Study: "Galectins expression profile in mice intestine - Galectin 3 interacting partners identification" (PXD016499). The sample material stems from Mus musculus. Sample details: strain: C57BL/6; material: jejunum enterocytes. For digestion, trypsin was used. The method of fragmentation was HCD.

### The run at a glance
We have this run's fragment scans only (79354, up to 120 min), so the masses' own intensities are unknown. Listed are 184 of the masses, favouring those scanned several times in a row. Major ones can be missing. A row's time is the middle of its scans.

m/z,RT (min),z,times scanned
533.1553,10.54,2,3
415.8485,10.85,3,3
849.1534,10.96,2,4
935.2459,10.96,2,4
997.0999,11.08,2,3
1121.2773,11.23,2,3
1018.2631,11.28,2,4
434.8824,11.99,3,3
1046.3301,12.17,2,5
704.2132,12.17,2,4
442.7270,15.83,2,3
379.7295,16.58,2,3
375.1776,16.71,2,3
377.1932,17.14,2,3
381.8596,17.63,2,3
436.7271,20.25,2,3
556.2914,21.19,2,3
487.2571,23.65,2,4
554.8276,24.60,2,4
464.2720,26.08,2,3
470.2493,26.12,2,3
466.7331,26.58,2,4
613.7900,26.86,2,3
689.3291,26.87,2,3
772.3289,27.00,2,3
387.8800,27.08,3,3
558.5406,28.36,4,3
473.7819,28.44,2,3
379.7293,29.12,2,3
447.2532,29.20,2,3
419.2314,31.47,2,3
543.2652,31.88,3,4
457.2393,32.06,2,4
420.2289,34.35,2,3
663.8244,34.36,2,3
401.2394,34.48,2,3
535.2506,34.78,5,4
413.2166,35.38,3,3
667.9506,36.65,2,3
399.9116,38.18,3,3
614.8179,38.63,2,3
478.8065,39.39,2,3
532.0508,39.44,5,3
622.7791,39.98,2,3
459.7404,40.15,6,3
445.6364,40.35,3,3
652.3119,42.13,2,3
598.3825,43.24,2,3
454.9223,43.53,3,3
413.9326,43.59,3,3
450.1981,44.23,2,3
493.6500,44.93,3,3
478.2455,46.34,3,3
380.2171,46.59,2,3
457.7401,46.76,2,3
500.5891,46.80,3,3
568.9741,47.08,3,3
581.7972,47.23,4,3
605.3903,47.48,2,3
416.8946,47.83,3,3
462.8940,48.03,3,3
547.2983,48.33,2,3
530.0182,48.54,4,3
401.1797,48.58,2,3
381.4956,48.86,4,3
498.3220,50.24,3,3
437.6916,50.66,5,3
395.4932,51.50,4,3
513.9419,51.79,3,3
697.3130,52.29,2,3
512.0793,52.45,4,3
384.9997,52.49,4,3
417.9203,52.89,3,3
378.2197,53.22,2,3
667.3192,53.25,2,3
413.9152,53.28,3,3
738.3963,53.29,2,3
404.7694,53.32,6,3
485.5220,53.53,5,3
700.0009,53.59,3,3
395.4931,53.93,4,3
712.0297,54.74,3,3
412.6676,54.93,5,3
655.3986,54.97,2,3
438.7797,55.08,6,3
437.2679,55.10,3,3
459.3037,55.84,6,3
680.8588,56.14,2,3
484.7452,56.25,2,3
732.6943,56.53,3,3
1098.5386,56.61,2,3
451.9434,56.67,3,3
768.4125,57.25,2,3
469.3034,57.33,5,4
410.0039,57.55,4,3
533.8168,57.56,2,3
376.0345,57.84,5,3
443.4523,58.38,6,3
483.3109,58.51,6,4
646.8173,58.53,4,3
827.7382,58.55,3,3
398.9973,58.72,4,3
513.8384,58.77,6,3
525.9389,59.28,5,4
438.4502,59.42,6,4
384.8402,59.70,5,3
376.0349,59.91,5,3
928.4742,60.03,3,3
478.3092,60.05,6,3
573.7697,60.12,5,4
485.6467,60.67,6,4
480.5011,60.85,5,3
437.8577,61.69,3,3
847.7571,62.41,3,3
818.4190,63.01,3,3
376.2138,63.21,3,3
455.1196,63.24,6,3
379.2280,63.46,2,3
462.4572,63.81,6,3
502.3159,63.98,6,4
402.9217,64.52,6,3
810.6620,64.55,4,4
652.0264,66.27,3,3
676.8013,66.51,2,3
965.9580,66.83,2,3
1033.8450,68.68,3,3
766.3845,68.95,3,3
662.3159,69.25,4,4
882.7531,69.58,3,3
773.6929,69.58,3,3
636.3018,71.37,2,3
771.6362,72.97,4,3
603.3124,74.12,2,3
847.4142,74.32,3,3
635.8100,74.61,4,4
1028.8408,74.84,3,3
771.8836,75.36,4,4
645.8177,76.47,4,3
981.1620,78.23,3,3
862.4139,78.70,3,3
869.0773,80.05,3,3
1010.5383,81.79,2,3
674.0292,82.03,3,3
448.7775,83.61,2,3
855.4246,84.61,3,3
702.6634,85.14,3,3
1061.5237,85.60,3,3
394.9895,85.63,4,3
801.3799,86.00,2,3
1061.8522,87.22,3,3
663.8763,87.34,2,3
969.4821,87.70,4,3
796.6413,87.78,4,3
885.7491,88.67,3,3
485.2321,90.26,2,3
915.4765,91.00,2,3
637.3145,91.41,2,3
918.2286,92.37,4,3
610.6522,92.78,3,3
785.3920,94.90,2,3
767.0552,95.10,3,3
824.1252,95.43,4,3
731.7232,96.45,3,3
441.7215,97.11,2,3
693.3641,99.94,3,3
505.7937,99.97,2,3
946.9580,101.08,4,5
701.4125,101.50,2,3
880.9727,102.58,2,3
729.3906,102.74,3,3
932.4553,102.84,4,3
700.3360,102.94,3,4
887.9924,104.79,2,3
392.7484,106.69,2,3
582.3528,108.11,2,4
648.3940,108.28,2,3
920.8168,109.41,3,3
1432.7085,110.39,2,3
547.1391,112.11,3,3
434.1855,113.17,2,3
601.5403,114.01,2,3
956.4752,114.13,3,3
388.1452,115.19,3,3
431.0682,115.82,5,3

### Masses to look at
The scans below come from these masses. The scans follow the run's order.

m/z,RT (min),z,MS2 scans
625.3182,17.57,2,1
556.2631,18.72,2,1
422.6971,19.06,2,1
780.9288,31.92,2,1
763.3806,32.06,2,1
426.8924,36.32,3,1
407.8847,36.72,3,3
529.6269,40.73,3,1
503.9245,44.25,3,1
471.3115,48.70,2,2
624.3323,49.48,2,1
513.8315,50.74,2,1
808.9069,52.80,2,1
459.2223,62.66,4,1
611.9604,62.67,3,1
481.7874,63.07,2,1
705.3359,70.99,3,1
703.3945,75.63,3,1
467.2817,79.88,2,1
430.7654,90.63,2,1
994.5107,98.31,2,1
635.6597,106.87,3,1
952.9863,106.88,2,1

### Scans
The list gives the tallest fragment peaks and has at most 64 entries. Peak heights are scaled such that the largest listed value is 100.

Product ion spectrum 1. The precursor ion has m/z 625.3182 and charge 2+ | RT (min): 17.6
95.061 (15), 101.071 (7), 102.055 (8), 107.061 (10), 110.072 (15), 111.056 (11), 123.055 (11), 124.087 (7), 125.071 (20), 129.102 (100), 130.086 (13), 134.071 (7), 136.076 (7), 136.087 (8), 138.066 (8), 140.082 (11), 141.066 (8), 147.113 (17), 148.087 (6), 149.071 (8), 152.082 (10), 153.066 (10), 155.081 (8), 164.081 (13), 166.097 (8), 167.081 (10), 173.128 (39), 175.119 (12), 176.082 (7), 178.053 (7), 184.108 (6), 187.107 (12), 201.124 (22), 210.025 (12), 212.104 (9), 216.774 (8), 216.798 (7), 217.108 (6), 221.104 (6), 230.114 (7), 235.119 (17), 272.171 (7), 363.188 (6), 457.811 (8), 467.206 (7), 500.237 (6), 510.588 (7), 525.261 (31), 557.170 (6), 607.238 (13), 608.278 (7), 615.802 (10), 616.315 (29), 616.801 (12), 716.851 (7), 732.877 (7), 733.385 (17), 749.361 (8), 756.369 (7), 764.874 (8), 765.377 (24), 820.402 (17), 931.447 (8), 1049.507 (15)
Leading candidate: SLTQAKEESEK
P(correct): 0.99
Fragment assignments: y1-H2O at 129.102 | a2 at 173.128 | y9(2+) at 525.261 | precursor-H2O(2+) at 616.315 | b2 at 201.124 | y1 at 147.113 | y7 at 820.402 | y9 at 1049.507 | y1-NH3 at 130.086 | precursor-NH3(2+) at 616.801 | y6 at 749.361 | E immonium at 102.055 | y8-NH3 at 931.447 | Q immonium at 101.071 | y3 at 363.188

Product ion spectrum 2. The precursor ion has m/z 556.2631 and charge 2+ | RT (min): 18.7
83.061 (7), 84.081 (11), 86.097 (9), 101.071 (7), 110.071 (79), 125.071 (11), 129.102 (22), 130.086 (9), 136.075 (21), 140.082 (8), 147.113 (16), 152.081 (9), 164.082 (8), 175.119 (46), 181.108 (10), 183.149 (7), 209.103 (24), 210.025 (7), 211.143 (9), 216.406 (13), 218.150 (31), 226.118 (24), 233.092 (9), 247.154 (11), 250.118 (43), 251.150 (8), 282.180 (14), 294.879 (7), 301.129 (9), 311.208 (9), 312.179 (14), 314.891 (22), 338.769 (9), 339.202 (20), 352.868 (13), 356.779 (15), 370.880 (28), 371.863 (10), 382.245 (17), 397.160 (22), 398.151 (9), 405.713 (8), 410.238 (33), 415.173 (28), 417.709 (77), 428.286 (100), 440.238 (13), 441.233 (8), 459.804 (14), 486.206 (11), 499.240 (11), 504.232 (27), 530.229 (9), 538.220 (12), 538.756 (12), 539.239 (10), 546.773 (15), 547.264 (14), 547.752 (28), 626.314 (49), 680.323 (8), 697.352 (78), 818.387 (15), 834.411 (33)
Leading candidate: NYHAWQHR
P(correct): 0.99
Fragment assignments: H immonium at 110.071 | y5 at 697.352 | y6(2+) at 417.709 | y4 at 626.314 | y1 at 175.119 | a2 at 250.118 | y6 at 834.411 | b3 at 415.173 | precursor-NH3(2+) at 547.752 | internal HA at 209.103 | b3-H2O at 397.160 | Y immonium at 136.075 | y2 at 312.179 | y3 at 440.238 | b4 at 486.206 | y7(2+) at 499.240 | internal HA-CO at 181.108 | internal YH at 301.129 | y5-NH3 at 680.323 | Q immonium at 101.071

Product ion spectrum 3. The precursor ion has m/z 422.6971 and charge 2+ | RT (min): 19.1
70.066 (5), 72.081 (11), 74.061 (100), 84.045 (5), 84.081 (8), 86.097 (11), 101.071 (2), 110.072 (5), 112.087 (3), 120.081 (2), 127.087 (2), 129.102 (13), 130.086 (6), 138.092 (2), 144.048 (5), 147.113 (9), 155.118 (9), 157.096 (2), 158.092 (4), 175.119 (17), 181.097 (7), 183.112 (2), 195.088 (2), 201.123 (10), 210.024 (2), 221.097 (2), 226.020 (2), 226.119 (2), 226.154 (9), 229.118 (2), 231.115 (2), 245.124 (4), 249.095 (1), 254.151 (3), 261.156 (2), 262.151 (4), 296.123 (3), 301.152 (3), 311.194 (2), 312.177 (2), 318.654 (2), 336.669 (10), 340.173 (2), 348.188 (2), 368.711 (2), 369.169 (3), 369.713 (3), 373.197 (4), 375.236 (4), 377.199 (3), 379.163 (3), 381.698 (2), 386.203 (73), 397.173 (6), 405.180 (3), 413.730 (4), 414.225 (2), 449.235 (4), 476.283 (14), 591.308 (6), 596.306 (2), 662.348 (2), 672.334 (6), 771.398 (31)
Leading candidate: M[+15.9949]TFTSNK
P(correct): 0.90
Fragment assignments: T immonium at 74.061 | y1-H2O at 129.102 | y1 at 147.113 | K-NH3 immonium at 84.081 | y1-NH3 at 130.086 | y4 at 449.235 | y6-H2O(2+) at 340.173 | F immonium at 120.081 | y2 at 261.156 | y3 at 348.188 | a2 at 221.097 | y5 at 596.306 | b2 at 249.095

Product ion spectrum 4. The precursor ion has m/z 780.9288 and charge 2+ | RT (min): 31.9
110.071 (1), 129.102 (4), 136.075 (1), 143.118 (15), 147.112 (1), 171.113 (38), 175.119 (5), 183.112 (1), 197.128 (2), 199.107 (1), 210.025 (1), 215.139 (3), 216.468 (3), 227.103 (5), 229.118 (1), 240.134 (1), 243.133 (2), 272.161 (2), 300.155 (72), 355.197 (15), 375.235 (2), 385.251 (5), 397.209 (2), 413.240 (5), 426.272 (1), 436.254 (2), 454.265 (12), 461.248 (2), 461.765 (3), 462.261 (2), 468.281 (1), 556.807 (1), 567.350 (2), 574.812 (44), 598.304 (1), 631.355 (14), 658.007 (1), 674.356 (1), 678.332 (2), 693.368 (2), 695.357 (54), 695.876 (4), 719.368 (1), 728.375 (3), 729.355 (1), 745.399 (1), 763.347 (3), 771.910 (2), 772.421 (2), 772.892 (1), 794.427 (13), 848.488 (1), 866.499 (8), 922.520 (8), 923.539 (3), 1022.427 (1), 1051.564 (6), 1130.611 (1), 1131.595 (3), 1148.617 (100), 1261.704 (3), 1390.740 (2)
Leading candidate: AVEIPEKVPHSQAR
P(correct): 0.99
Fragment assignments: y10 at 1148.617 | b3 at 300.155 | y6 at 695.357 | y10(2+) at 574.812 | b2 at 171.113 | internal PEK at 355.197 | a2 at 143.118 | y11(2+) at 631.355 | y7 at 794.427 | internal PEKV at 454.265 | b8 at 866.499 | y8 at 922.520 | y9 at 1051.564 | b4 at 413.240 | y1 at 175.119 | internal PE at 227.103 | y12(2+) at 695.876 | internal EI-CO at 215.139 | y8(2+) at 461.765 | y10-NH3 at 1131.595 | y11 at 1261.704 | precursor-NH3(2+) at 772.421 | y4 at 461.248 | y6-NH3 at 678.332 | internal VP at 197.128 | y12 at 1390.740 | internal EI at 243.133 | a3 at 272.161 | internal PE-CO at 199.107 | y10-H2O at 1130.611 | y5 at 598.304 | b8-H2O at 848.488 | internal IPEK at 468.281 | internal VE at 229.118 | H immonium at 110.071

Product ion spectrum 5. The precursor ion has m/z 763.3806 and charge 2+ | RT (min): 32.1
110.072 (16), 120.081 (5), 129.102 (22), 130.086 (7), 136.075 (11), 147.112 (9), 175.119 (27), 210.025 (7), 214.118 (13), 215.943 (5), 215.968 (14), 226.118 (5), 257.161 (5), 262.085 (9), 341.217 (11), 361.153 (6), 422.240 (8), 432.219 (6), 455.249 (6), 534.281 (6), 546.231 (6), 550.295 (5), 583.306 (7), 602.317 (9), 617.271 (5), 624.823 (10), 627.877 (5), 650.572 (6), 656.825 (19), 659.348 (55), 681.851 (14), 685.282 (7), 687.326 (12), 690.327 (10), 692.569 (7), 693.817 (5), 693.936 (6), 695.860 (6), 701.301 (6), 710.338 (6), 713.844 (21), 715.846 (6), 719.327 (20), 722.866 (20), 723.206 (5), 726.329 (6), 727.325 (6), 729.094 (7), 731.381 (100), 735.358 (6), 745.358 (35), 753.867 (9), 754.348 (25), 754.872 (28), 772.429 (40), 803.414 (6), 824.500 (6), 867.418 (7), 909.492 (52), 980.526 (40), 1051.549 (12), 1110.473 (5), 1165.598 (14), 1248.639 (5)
Leading candidate: VNM[+15.9949]NAAHLGGLQER
P(correct): 0.99
Fragment assignments: precursor-CH4SO(2+) at 731.381 | y6 at 659.348 | y8 at 909.492 | y7 at 772.429 | y9 at 980.526 | precursor-NH3(2+) at 754.872 | y1 at 175.119 | y13(2+) at 713.844 | y12(2+) at 656.825 | H immonium at 110.072 | y11 at 1165.598 | b2 at 214.118 | y10 at 1051.549 | internal LGGL at 341.217 | y12-CH4SO(2+) at 624.823 | b7-CH4SO at 690.327 | y5 at 602.317 | internal NM[+15.9949] at 262.085 | b8 at 867.418 | y11(2+) at 583.306 | y3 at 432.219 | b3 at 361.153 | b8-CH4SO at 803.414 | b5 at 546.231 | y8(2+) at 455.249 | b6 at 617.271 | y12-CH4SO at 1248.639

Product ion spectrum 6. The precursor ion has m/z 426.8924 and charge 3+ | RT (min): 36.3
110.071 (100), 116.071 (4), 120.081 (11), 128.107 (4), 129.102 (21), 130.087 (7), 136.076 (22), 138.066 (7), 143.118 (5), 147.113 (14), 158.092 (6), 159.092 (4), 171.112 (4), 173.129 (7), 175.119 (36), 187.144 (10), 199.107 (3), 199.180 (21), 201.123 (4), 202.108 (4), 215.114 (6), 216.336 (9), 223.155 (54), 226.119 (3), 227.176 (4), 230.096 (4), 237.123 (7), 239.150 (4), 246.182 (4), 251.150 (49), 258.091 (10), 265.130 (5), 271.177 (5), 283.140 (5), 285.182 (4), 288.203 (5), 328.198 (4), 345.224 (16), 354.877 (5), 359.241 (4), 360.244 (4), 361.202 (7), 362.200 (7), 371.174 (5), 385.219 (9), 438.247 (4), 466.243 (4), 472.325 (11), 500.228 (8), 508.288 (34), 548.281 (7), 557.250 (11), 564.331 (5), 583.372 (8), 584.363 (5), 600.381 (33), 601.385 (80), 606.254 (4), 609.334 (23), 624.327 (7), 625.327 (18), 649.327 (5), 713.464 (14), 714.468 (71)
Leading candidate: [+57.0215]-NKPC[+57.0215]ITYGLR
P(correct): 0.50
Other contenders: NK[+57.0215]PC[+57.0215]ITYGLR 0.15
Fragment assignments (best match): y1 at 175.119 | y4 at 508.288 | y5 at 609.334 | Y immonium at 136.076 | y3 at 345.224 | b4 at 557.250 | y1-NH3 at 158.092 | b2-NH3 at 283.140 | y2-NH3 at 271.177 | y2 at 288.203 | y3-NH3 at 328.198

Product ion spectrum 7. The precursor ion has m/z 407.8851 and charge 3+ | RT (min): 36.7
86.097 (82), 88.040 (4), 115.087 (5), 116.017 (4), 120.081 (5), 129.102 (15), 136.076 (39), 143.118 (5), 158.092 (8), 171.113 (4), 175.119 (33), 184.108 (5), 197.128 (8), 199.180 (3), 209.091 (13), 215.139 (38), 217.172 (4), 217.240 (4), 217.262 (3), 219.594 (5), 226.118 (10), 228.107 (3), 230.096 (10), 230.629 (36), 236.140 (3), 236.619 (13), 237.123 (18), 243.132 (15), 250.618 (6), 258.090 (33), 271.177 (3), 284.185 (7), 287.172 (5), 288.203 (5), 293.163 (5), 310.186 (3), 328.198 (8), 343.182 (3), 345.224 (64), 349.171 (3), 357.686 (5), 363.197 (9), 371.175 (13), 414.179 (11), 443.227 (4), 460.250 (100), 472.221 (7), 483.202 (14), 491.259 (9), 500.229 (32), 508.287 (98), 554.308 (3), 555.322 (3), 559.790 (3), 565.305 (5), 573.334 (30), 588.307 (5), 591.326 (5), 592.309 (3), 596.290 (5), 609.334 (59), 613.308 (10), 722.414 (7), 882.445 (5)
Leading candidate: NKPC[+57.0215]ITYGLR
P(correct): 0.99
Fragment assignments: y4 at 508.287 | L/I immonium at 86.097 | y3 at 345.224 | y5 at 609.334 | Y immonium at 136.076 | internal IT at 215.139 | internal PC[+57.0215] at 258.090 | y1 at 175.119 | b4 at 500.229 | b4-NH3 at 483.202 | internal PC[+57.0215]I at 371.175 | internal PC[+57.0215]-CO at 230.096 | b5 at 613.308 | b2-NH3 at 226.118 | y4-NH3 at 491.259 | y3-NH3 at 328.198 | y1-NH3 at 158.092 | internal IT-H2O at 197.128 | internal PC[+57.0215]IT at 472.221 | y6 at 722.414 | b4(2+) at 250.618 | y2 at 288.203 | internal GL-CO at 143.118 | b6(2+) at 357.686 | y5-H2O at 591.326 | b5-NH3 at 596.290 | y7 at 882.445 | internal GL at 171.113 | b6-NH3(2+) at 349.171 | y5-NH3 at 592.309 | y9(2+) at 554.308 | y2-NH3 at 271.177

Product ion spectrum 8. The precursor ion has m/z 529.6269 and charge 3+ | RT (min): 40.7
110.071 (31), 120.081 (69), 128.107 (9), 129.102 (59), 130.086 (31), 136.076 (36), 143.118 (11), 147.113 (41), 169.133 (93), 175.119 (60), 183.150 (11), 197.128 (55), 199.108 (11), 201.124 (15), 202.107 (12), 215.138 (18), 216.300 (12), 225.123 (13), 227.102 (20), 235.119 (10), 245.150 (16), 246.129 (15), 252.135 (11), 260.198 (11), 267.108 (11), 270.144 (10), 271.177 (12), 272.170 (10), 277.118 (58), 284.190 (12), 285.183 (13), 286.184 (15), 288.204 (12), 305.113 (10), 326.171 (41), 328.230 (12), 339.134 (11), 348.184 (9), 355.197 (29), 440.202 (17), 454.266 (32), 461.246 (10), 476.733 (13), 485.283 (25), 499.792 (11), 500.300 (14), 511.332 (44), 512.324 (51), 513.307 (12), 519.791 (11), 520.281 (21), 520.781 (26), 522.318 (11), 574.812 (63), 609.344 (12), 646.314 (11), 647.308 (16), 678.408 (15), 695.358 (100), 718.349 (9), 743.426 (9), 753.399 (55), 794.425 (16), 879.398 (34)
Against scan 4, the neutral mass is about 26.02 Da heavier. The peaks in common include scan 4's y1, y4, y6, y7 and y10(2+). Shifted by that mass: scan 4's b2 to 197.128, b3 to 326.171.
Leading candidate: [+26.0157]-AVEIPEKVPHSQAR
P(correct): 0.85
Fragment assignments: y6 at 695.358 | a2 at 169.133 | y10(2+) at 574.812 | y1 at 175.119 | b2 at 197.128 | b3 at 326.171 | internal PEKV at 454.266 | H immonium at 110.071 | internal PEK at 355.197 | y7 at 794.425 | y4 at 461.246 | y6(2+) at 348.184

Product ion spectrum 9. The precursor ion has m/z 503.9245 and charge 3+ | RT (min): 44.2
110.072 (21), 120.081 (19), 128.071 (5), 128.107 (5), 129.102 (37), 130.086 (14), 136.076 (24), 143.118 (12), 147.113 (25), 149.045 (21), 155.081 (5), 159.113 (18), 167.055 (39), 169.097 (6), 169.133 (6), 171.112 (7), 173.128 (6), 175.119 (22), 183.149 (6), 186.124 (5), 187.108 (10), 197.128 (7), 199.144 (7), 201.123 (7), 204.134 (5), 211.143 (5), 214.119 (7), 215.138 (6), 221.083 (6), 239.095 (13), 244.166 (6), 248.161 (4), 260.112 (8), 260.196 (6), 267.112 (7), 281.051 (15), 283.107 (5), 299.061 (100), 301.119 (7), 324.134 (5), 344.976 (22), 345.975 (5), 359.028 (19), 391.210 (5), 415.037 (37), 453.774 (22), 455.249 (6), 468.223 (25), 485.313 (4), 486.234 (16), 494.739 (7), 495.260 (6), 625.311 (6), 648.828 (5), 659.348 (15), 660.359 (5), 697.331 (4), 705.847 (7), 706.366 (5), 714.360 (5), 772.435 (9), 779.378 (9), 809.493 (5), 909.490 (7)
Against scan 5, this peptide measures about 15.99 Da lighter. The peaks in common include scan 5's b2, y1, y6, y7, y8 and y8(2+). Moved by the same mass, divided by the ion's charge: scan 5's y12(2+) to 648.828, y13(2+) to 705.847.
Leading candidate: VNMNAAHLGGLQER
P(correct): 0.90
Fragment assignments: y1 at 175.119 | H immonium at 110.072 | y6 at 659.348 | y7 at 772.435 | y8 at 909.490 | b2 at 214.119 | y13(2+) at 705.847 | y8(2+) at 455.249 | a2 at 186.124 | y12(2+) at 648.828 | y13-NH3(2+) at 697.331

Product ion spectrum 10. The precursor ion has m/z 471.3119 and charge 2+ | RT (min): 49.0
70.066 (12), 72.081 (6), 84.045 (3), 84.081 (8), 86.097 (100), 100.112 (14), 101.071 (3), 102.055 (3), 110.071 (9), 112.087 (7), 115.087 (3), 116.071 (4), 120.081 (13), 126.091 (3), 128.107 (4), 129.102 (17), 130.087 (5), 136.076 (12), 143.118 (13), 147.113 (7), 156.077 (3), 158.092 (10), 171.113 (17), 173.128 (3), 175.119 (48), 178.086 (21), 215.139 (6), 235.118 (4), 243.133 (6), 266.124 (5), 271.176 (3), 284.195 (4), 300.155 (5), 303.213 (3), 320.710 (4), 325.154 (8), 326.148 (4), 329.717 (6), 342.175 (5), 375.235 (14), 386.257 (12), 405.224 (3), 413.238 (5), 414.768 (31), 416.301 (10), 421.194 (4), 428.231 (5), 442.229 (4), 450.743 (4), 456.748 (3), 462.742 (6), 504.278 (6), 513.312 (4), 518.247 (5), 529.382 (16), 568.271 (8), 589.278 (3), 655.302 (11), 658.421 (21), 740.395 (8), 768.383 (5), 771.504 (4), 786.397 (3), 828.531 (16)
Leading candidate: IGIEIIKR
P(correct): 0.90
Fragment assignments: L/I immonium at 86.097 | y1 at 175.119 | y7(2+) at 414.768 | y5 at 658.421 | b2 at 171.113 | y7 at 828.531 | y4 at 529.382 | a2 at 143.118 | y6(2+) at 386.257 | y1-NH3 at 158.092 | y3 at 416.301 | K-NH3 immonium at 84.081 | R-NH3 immonium at 112.087 | internal IE at 243.133 | internal IE-CO at 215.139 | y5(2+) at 329.717 | b4 at 413.238 | internal GIE at 300.155 | y6 at 771.504 | b3 at 284.195 | y5-H2O(2+) at 320.710 | E immonium at 102.055 | y2 at 303.213 | E-H2O immonium at 84.045

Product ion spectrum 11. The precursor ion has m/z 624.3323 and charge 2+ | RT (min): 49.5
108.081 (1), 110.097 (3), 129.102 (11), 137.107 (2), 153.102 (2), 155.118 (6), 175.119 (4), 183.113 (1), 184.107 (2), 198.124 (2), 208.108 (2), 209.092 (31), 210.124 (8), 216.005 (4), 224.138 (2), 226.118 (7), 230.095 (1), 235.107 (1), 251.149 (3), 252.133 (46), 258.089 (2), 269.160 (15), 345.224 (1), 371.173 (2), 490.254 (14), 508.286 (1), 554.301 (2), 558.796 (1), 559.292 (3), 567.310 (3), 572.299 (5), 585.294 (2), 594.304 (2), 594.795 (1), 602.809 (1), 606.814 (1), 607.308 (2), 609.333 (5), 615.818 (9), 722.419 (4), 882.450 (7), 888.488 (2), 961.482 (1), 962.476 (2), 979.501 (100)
Relative to scan 7, this peptide measures about 26.02 Da heavier. Recurring here: that scan's y1, y3, y4, y5, y6, y7 and y9(2+).
Leading candidate: [+26.0157]-NKPC[+57.0215]ITYGLR
P(correct): 0.70
Fragment assignments: y8 at 979.501 | b2-NH3 at 252.133 | b2 at 269.160 | y8(2+) at 490.254 | precursor-NH3(2+) at 615.818 | y7 at 882.450 | y5 at 609.333 | y6 at 722.419 | y1 at 175.119 | b2-H2O at 251.149 | internal PC[+57.0215] at 258.089 | y8-NH3 at 962.476 | y9(2+) at 554.301 | internal PC[+57.0215]I at 371.173 | y4 at 508.286 | y3 at 345.224 | internal PC[+57.0215]-CO at 230.095 | y8-H2O at 961.482

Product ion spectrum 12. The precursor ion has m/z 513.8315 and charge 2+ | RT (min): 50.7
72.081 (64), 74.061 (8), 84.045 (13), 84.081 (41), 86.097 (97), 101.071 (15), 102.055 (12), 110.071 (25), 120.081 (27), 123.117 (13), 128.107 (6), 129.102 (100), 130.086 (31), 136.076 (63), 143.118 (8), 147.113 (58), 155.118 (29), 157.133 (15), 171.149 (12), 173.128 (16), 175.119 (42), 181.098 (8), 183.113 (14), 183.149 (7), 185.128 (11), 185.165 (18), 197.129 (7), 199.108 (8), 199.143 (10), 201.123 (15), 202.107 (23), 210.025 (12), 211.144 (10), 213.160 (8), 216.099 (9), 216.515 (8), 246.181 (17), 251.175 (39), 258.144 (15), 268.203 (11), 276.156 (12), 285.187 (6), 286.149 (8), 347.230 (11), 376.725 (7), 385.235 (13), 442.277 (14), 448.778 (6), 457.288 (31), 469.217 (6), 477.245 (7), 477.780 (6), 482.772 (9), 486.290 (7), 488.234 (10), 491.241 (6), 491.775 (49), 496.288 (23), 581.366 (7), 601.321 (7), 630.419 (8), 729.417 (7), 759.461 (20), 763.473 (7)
Leading candidate: [+26.0157]-IKEIAVTVK
P(correct): 0.85
Fragment assignments: y1-H2O at 129.102 | L/I immonium at 86.097 | V immonium at 72.081 | y1 at 147.113 | K-NH3 immonium at 84.081 | b2-NH3 at 251.175 | y1-NH3 at 130.086 | y7 at 759.461 | y2 at 246.181 | E-H2O immonium at 84.045 | E immonium at 102.055 | y3 at 347.230 | b2 at 268.203 | T immonium at 74.061 | y6 at 630.419 | b5 at 581.366 | b7-H2O at 763.473

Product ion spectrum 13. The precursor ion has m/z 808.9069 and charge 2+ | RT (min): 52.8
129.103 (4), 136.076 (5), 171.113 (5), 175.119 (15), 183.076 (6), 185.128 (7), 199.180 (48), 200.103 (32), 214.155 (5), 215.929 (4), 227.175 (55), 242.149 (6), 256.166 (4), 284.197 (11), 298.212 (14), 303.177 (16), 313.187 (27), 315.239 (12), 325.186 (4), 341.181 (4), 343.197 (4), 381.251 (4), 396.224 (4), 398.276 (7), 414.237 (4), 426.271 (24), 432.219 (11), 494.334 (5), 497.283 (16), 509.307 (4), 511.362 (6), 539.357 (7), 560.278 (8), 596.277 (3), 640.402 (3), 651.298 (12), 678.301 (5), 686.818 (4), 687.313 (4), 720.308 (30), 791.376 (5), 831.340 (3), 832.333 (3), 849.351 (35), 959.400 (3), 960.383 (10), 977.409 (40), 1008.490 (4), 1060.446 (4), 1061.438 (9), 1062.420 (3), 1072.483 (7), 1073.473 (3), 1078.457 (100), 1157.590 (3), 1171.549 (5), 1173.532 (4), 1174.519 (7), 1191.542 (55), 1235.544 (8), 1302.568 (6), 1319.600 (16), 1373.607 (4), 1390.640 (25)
Leading candidate: LLAQLTQEC[+57.0215]QEQR
P(correct): 0.99
Fragment assignments: y8 at 1078.457 | b2 at 227.175 | y9 at 1191.542 | a2 at 199.180 | y7 at 977.409 | y6 at 849.351 | internal AQ at 200.103 | y5 at 720.308 | internal LAQ at 313.187 | y11 at 1390.640 | b4 at 426.271 | y2 at 303.177 | y10 at 1319.600 | y1 at 175.119 | b3 at 298.212 | y10-H2O(2+) at 651.298 | y3 at 432.219 | y7-NH3 at 960.383 | y8-NH3 at 1061.438 | y4 at 560.278 | internal LA at 185.128 | y9-NH3 at 1174.519 | b5 at 539.357 | a4 at 398.276 | y10-NH3 at 1302.568 | a5 at 511.362 | internal QL at 242.149 | internal QL-CO at 214.155 | internal QLT-H2O at 325.186 | y11-NH3(2+) at 687.313 | y9-H2O at 1173.532 | y8-H2O at 1060.446 | y11-NH3 at 1373.607 | y11-H2O(2+) at 686.818 | internal AQLT at 414.237 | internal QLT at 343.197 | y7-H2O at 959.400 | b6 at 640.402 | y9(2+) at 596.277 | y6-H2O at 831.340

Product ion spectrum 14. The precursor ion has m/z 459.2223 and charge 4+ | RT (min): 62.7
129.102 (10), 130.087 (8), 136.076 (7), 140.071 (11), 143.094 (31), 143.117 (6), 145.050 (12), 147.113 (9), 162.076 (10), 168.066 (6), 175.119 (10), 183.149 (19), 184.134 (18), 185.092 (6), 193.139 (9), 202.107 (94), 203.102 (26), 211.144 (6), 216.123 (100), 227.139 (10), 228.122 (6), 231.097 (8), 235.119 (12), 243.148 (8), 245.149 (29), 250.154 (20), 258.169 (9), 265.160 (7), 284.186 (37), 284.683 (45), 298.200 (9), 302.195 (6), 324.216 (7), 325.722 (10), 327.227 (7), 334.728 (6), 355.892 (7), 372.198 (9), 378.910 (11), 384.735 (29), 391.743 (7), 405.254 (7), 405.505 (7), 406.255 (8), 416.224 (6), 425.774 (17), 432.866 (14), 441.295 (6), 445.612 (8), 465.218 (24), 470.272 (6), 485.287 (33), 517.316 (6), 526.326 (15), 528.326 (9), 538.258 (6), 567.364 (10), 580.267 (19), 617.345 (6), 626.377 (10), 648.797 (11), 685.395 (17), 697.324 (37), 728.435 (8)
Leading candidate: TEPLPHWDDWERPR
P(correct): 0.90
Fragment assignments: y10(2+) at 697.324 | a2 at 203.102 | y10(3+) at 465.218 | y8(2+) at 580.267 | y9(3+) at 432.866 | y9(2+) at 648.797 | y1 at 175.119 | y5(2+) at 372.198 | b2 at 231.097

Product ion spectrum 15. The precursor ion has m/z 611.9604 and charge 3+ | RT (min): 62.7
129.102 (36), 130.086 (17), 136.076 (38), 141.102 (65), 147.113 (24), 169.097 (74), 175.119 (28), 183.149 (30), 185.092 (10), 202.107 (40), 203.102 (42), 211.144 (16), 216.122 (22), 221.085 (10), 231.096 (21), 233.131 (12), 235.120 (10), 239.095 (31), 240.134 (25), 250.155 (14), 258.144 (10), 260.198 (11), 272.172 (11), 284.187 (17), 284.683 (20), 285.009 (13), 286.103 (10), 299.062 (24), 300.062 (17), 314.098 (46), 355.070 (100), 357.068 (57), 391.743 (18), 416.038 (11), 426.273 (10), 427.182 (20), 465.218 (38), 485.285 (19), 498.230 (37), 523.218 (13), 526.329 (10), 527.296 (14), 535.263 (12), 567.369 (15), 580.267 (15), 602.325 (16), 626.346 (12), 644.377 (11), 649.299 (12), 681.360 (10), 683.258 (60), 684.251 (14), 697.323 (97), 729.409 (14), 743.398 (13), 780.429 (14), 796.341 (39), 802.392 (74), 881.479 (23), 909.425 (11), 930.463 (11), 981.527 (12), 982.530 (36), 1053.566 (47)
Same neutral mass as scan 14, in a different charge state and at about the same time. Recurring here: scan 14's b2, y1, y8(2+) and y10(2+).
Leading candidate: TEPLPHWDDWERPR
P(correct): 0.90
Fragment assignments: y10(2+) at 697.323 | y12(2+) at 802.392 | a2 at 203.102 | y1 at 175.119 | b2 at 231.096 | y8(2+) at 580.267 | y5 at 743.398 | y12(3+) at 535.263 | y2 at 272.172

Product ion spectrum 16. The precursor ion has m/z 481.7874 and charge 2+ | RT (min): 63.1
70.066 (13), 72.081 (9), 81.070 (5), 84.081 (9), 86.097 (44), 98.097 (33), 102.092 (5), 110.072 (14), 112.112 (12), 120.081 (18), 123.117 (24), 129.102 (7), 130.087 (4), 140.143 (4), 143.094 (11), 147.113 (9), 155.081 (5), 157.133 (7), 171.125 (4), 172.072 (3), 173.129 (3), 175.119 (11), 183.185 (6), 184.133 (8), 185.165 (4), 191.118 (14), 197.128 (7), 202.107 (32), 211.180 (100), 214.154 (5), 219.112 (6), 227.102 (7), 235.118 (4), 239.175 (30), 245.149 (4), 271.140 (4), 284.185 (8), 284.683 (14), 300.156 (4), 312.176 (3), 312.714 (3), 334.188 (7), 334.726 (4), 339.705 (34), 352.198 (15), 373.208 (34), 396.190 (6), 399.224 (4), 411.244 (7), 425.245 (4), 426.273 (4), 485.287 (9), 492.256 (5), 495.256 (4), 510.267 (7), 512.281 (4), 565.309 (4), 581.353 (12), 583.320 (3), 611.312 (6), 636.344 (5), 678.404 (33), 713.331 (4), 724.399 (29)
Leading candidate: [+26.0157]-LVLTHPEK
P(correct): 0.70
Fragment assignments: a2 at 211.180 | L/I immonium at 86.097 | y3 at 373.208 | b2 at 239.175 | y6 at 724.399 | internal LTH at 352.198 | H immonium at 110.072 | P immonium at 70.066 | a1 at 112.112 | V immonium at 72.081 | K-NH3 immonium at 84.081 | y1 at 147.113 | y1-H2O at 129.102 | internal LTH-H2O at 334.188 | internal PE at 227.102 | y4 at 510.267 | y5 at 611.312 | y4-H2O at 492.256 | y1-NH3 at 130.087 | internal HP at 235.118

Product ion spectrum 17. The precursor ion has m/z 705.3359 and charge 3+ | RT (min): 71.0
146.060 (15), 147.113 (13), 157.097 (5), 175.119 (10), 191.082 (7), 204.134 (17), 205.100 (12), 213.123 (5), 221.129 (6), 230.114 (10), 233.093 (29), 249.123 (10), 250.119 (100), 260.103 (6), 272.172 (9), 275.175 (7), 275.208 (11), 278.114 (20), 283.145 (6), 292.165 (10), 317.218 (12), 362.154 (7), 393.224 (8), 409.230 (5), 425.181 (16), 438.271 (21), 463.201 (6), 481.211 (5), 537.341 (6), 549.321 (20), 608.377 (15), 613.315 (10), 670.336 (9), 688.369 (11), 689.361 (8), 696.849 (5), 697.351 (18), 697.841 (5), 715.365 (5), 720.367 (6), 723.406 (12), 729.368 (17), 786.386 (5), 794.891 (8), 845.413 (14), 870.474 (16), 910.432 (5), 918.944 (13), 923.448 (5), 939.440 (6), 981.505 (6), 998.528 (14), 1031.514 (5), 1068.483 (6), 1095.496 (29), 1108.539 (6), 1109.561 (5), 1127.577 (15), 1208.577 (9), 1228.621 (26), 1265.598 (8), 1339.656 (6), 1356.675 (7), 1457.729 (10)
Leading candidate: NYFTMTQTEQFDAVYKK
P(correct): 0.99
Fragment assignments: a2 at 250.119 | y10 at 1228.621 | y3 at 438.271 | b2 at 278.114 | y12(2+) at 729.368 | y7 at 870.474 | b3 at 425.181 | y9 at 1127.577 | y5 at 608.377 | y8 at 998.528 | y14(2+) at 845.413 | y1 at 147.113 | y15(2+) at 918.944 | y6 at 723.406 | y2 at 275.208 | y12 at 1457.729 | internal TQ at 230.114 | internal YK at 292.165 | internal FT at 249.123 | y11-NH3(2+) at 670.336 | y13(2+) at 794.891 | y11 at 1356.675 | y4 at 537.341 | y8-NH3 at 981.505 | y11-NH3 at 1339.656 | internal FT-CO at 221.129 | y12-H2O(2+) at 720.367 | b2-H2O at 260.103 | y15-NH3(2+) at 910.432 | internal FTMT at 481.211 | y9-H2O at 1109.561

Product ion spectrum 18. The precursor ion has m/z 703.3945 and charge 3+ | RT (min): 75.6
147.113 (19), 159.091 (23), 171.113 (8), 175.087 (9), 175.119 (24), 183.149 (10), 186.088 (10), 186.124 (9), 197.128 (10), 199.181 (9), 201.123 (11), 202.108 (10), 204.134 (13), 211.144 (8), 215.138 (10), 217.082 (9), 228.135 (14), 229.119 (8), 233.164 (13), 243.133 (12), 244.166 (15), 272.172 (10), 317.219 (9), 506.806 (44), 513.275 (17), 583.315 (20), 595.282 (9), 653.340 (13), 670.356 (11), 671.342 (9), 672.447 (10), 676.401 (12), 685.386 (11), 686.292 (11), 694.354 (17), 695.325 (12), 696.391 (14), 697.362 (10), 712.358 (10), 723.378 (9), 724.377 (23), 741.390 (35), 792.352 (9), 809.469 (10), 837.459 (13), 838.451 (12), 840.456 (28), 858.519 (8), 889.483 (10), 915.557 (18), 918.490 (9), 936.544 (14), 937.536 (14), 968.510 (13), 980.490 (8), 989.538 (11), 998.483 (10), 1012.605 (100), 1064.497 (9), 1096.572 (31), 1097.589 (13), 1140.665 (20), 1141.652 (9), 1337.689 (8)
Leading candidate: KPAASQSAVQGAPGSVLEILGK
P(correct): 0.99
Fragment assignments: y10 at 1012.605 | y10(2+) at 506.806 | b8 at 741.390 | b12 at 1096.572 | b9 at 840.456 | b6 at 583.315 | y12 at 1140.665 | y1 at 147.113 | y9 at 915.557 | b11(2+) at 513.275 | b5(2+) at 228.135 | b10 at 968.510 | y2 at 204.134 | internal LE at 243.133 | b7 at 670.356 | internal LE-CO at 215.138 | internal QG at 186.088 | y3 at 317.219 | y2-H2O at 186.124 | b8-H2O at 723.378 | b15 at 1337.689 | y8 at 858.519 | internal AV at 171.113

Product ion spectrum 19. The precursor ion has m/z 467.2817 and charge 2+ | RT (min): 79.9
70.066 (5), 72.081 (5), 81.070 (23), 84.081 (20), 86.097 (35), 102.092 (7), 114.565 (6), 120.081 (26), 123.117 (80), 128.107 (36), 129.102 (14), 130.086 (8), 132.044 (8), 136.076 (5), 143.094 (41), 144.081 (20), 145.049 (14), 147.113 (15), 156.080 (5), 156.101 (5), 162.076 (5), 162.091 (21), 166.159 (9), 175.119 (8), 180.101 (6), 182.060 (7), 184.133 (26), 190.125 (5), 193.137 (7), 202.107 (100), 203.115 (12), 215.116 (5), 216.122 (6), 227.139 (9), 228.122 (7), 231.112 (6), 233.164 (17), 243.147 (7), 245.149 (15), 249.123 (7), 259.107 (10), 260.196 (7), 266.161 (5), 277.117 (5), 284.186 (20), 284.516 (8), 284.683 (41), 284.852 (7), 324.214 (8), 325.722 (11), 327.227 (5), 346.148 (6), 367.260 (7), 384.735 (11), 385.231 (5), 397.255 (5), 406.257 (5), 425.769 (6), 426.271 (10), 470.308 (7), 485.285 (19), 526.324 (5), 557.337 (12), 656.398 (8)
Leading candidate: LFQWIVK
P(correct): 0.60
Fragment assignments: L/I immonium at 86.097 | F immonium at 120.081 | K-NH3 immonium at 84.081 | a2 at 233.164 | y1 at 147.113 | y1-H2O at 129.102 | y1-NH3 at 130.086 | b2-H2O at 243.147 | V immonium at 72.081

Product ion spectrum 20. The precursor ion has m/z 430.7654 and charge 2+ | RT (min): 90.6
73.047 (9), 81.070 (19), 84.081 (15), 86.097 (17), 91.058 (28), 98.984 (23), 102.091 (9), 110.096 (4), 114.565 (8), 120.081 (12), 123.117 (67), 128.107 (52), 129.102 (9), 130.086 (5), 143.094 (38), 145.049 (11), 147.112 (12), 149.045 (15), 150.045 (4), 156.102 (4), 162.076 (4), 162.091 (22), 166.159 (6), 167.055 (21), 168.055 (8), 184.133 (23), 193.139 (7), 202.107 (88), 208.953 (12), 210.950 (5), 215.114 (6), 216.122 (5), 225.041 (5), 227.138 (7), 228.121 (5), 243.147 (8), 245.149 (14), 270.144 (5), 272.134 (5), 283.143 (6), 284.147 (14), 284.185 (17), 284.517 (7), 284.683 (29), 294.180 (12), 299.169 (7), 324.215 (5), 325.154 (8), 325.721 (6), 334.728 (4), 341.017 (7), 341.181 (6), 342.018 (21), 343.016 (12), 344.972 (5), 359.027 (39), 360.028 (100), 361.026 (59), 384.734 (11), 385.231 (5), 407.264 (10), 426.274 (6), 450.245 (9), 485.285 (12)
Leading candidate: [+42.0106]-LNAILFK
P(correct): 0.40
Fragment assignments: a1 at 128.107 | L/I immonium at 86.097 | K-NH3 immonium at 84.081 | y2 at 294.180 | y1 at 147.112 | F immonium at 120.081 | y3 at 407.264 | y1-H2O at 129.102 | b3 at 341.181 | y1-NH3 at 130.086 | b2 at 270.144 | b1 at 156.102

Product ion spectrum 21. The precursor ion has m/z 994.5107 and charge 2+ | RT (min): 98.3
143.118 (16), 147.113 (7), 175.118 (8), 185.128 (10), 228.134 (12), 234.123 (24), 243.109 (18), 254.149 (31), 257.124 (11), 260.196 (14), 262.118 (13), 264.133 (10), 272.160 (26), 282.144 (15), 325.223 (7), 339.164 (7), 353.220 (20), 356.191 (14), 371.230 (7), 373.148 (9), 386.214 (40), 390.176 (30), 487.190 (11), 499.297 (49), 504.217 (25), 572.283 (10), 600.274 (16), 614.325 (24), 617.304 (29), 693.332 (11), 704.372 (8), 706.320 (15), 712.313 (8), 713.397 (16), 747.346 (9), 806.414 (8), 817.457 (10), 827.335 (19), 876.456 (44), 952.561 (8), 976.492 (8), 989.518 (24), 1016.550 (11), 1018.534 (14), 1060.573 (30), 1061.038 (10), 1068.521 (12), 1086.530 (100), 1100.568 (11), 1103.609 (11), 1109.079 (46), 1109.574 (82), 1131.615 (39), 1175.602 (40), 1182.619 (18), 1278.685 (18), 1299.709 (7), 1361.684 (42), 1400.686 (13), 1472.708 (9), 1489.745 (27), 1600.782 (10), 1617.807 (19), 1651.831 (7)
Leading candidate: GLTVQQWDAIYVDLPNR
P(correct): 0.90
Fragment assignments: y7 at 876.456 | y11 at 1361.684 | y3 at 386.214 | y10 at 1175.602 | b3-H2O at 254.149 | y9 at 1060.573 | b13 at 1489.745 | b3 at 272.160 | y5 at 614.325 | b4-H2O at 353.220 | y13 at 1617.807 | a2 at 143.118 | y6 at 713.397 | internal VQQ at 356.191 | y13-NH3 at 1600.782 | internal WDA at 373.148 | b13-NH3 at 1472.708 | y1 at 175.118 | b4 at 371.230
Apparently also in the isolation window: NFQNIFPPSATLHLSNIPPSVSEDDLK (3+, m/z 994.17): y1 at 147.113 | y2 at 260.196 | b2 at 262.118 | b3 at 390.176 | b4 at 504.217 | b5 at 617.304 | y6 at 706.320 | y10 at 1086.530 | y13 at 1400.686

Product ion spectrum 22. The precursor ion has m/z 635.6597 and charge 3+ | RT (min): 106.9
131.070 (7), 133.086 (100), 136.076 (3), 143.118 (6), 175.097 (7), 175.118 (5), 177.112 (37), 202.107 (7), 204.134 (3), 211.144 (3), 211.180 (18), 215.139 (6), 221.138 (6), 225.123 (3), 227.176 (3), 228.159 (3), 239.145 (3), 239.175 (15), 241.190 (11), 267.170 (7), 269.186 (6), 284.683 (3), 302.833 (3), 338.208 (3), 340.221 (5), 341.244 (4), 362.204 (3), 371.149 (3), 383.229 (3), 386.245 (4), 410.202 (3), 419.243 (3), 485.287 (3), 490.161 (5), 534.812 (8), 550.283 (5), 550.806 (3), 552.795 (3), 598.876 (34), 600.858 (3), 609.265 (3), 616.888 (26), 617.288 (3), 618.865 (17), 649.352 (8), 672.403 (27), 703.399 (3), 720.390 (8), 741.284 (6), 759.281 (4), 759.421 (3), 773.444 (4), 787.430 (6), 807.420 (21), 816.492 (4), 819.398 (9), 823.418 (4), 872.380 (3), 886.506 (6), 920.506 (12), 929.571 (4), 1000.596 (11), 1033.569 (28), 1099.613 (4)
Leading candidate: [+42.0106]-DM[+15.9949]ANPTALLLSAVMMLR
P(correct): 0.40
Fragment assignments: y7 at 807.420 | y8 at 920.506 | y6 at 720.390 | y5 at 649.352 | b7-H2O at 741.284 | y1 at 175.118 | y4 at 550.283 | b4 at 490.161 | b8 at 872.380 | y3 at 419.243

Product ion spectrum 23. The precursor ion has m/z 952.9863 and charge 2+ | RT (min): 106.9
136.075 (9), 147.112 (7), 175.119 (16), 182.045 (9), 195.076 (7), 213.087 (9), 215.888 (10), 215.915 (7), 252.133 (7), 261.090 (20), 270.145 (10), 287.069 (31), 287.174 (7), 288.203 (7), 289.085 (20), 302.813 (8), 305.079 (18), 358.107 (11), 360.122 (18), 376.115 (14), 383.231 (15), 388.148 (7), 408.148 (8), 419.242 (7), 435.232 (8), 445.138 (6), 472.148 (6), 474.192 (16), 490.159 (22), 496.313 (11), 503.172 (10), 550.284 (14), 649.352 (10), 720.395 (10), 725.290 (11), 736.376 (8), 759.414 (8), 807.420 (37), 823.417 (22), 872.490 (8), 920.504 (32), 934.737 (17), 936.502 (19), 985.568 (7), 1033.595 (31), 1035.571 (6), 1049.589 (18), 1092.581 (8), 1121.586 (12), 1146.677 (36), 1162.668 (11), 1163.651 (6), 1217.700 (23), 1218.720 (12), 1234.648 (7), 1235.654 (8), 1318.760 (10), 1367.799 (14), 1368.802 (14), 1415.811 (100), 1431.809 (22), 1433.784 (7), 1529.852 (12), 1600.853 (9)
Leading candidate: [+42.0106]-DM[+15.9949]ANPTALLLSAVMMLR
P(correct): 0.85
Fragment assignments: y13 at 1415.811 | y7 at 807.420 | y10 at 1146.677 | y8 at 920.504 | y9 at 1033.595 | b2-H2O at 287.069 | y11 at 1217.700 | b4 at 490.159 | b2 at 305.079 | y1 at 175.119 | internal PTAL at 383.231 | b3 at 376.115 | y4 at 550.284 | b11-CH4SO at 1121.586 | y14 at 1529.852 | internal PTALL at 496.313 | b3-H2O at 358.107 | y6 at 720.395 | internal PTA at 270.145 | y12 at 1318.760 | y5 at 649.352 | internal PTA-H2O at 252.133 | y2 at 288.203 | y3 at 419.242 | b4-H2O at 472.148

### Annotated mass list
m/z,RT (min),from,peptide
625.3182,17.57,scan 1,SLTQAKEESEK
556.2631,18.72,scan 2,NYHAWQHR
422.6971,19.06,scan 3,M[+15.9949]TFTSNK
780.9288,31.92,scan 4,AVEIPEKVPHSQAR
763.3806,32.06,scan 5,VNM[+15.9949]NAAHLGGLQER
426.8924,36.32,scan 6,[+57.0215]-NKPC[+57.0215]ITYGLR (uncertain)
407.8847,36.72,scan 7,NKPC[+57.0215]ITYGLR
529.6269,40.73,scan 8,[+26.0157]-AVEIPEKVPHSQAR
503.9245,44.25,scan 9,VNMNAAHLGGLQER
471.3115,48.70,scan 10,IGIEIIKR
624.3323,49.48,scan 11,[+26.0157]-NKPC[+57.0215]ITYGLR (uncertain)
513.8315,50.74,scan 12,[+26.0157]-IKEIAVTVK
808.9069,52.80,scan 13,LLAQLTQEC[+57.0215]QEQR
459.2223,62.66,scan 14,TEPLPHWDDWERPR
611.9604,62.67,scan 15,TEPLPHWDDWERPR
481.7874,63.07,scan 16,[+26.0157]-LVLTHPEK (uncertain)
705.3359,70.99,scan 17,NYFTMTQTEQFDAVYKK
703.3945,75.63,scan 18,KPAASQSAVQGAPGSVLEILGK
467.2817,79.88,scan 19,LFQWIVK (uncertain)
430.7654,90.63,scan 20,[+42.0106]-LNAILFK (only a guess)
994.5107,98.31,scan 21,GLTVQQWDAIYVDLPNR
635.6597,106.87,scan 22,[+42.0106]-DM[+15.9949]ANPTALLLSAVMMLR (only a guess)
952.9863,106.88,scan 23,[+42.0106]-DM[+15.9949]ANPTALLLSAVMMLR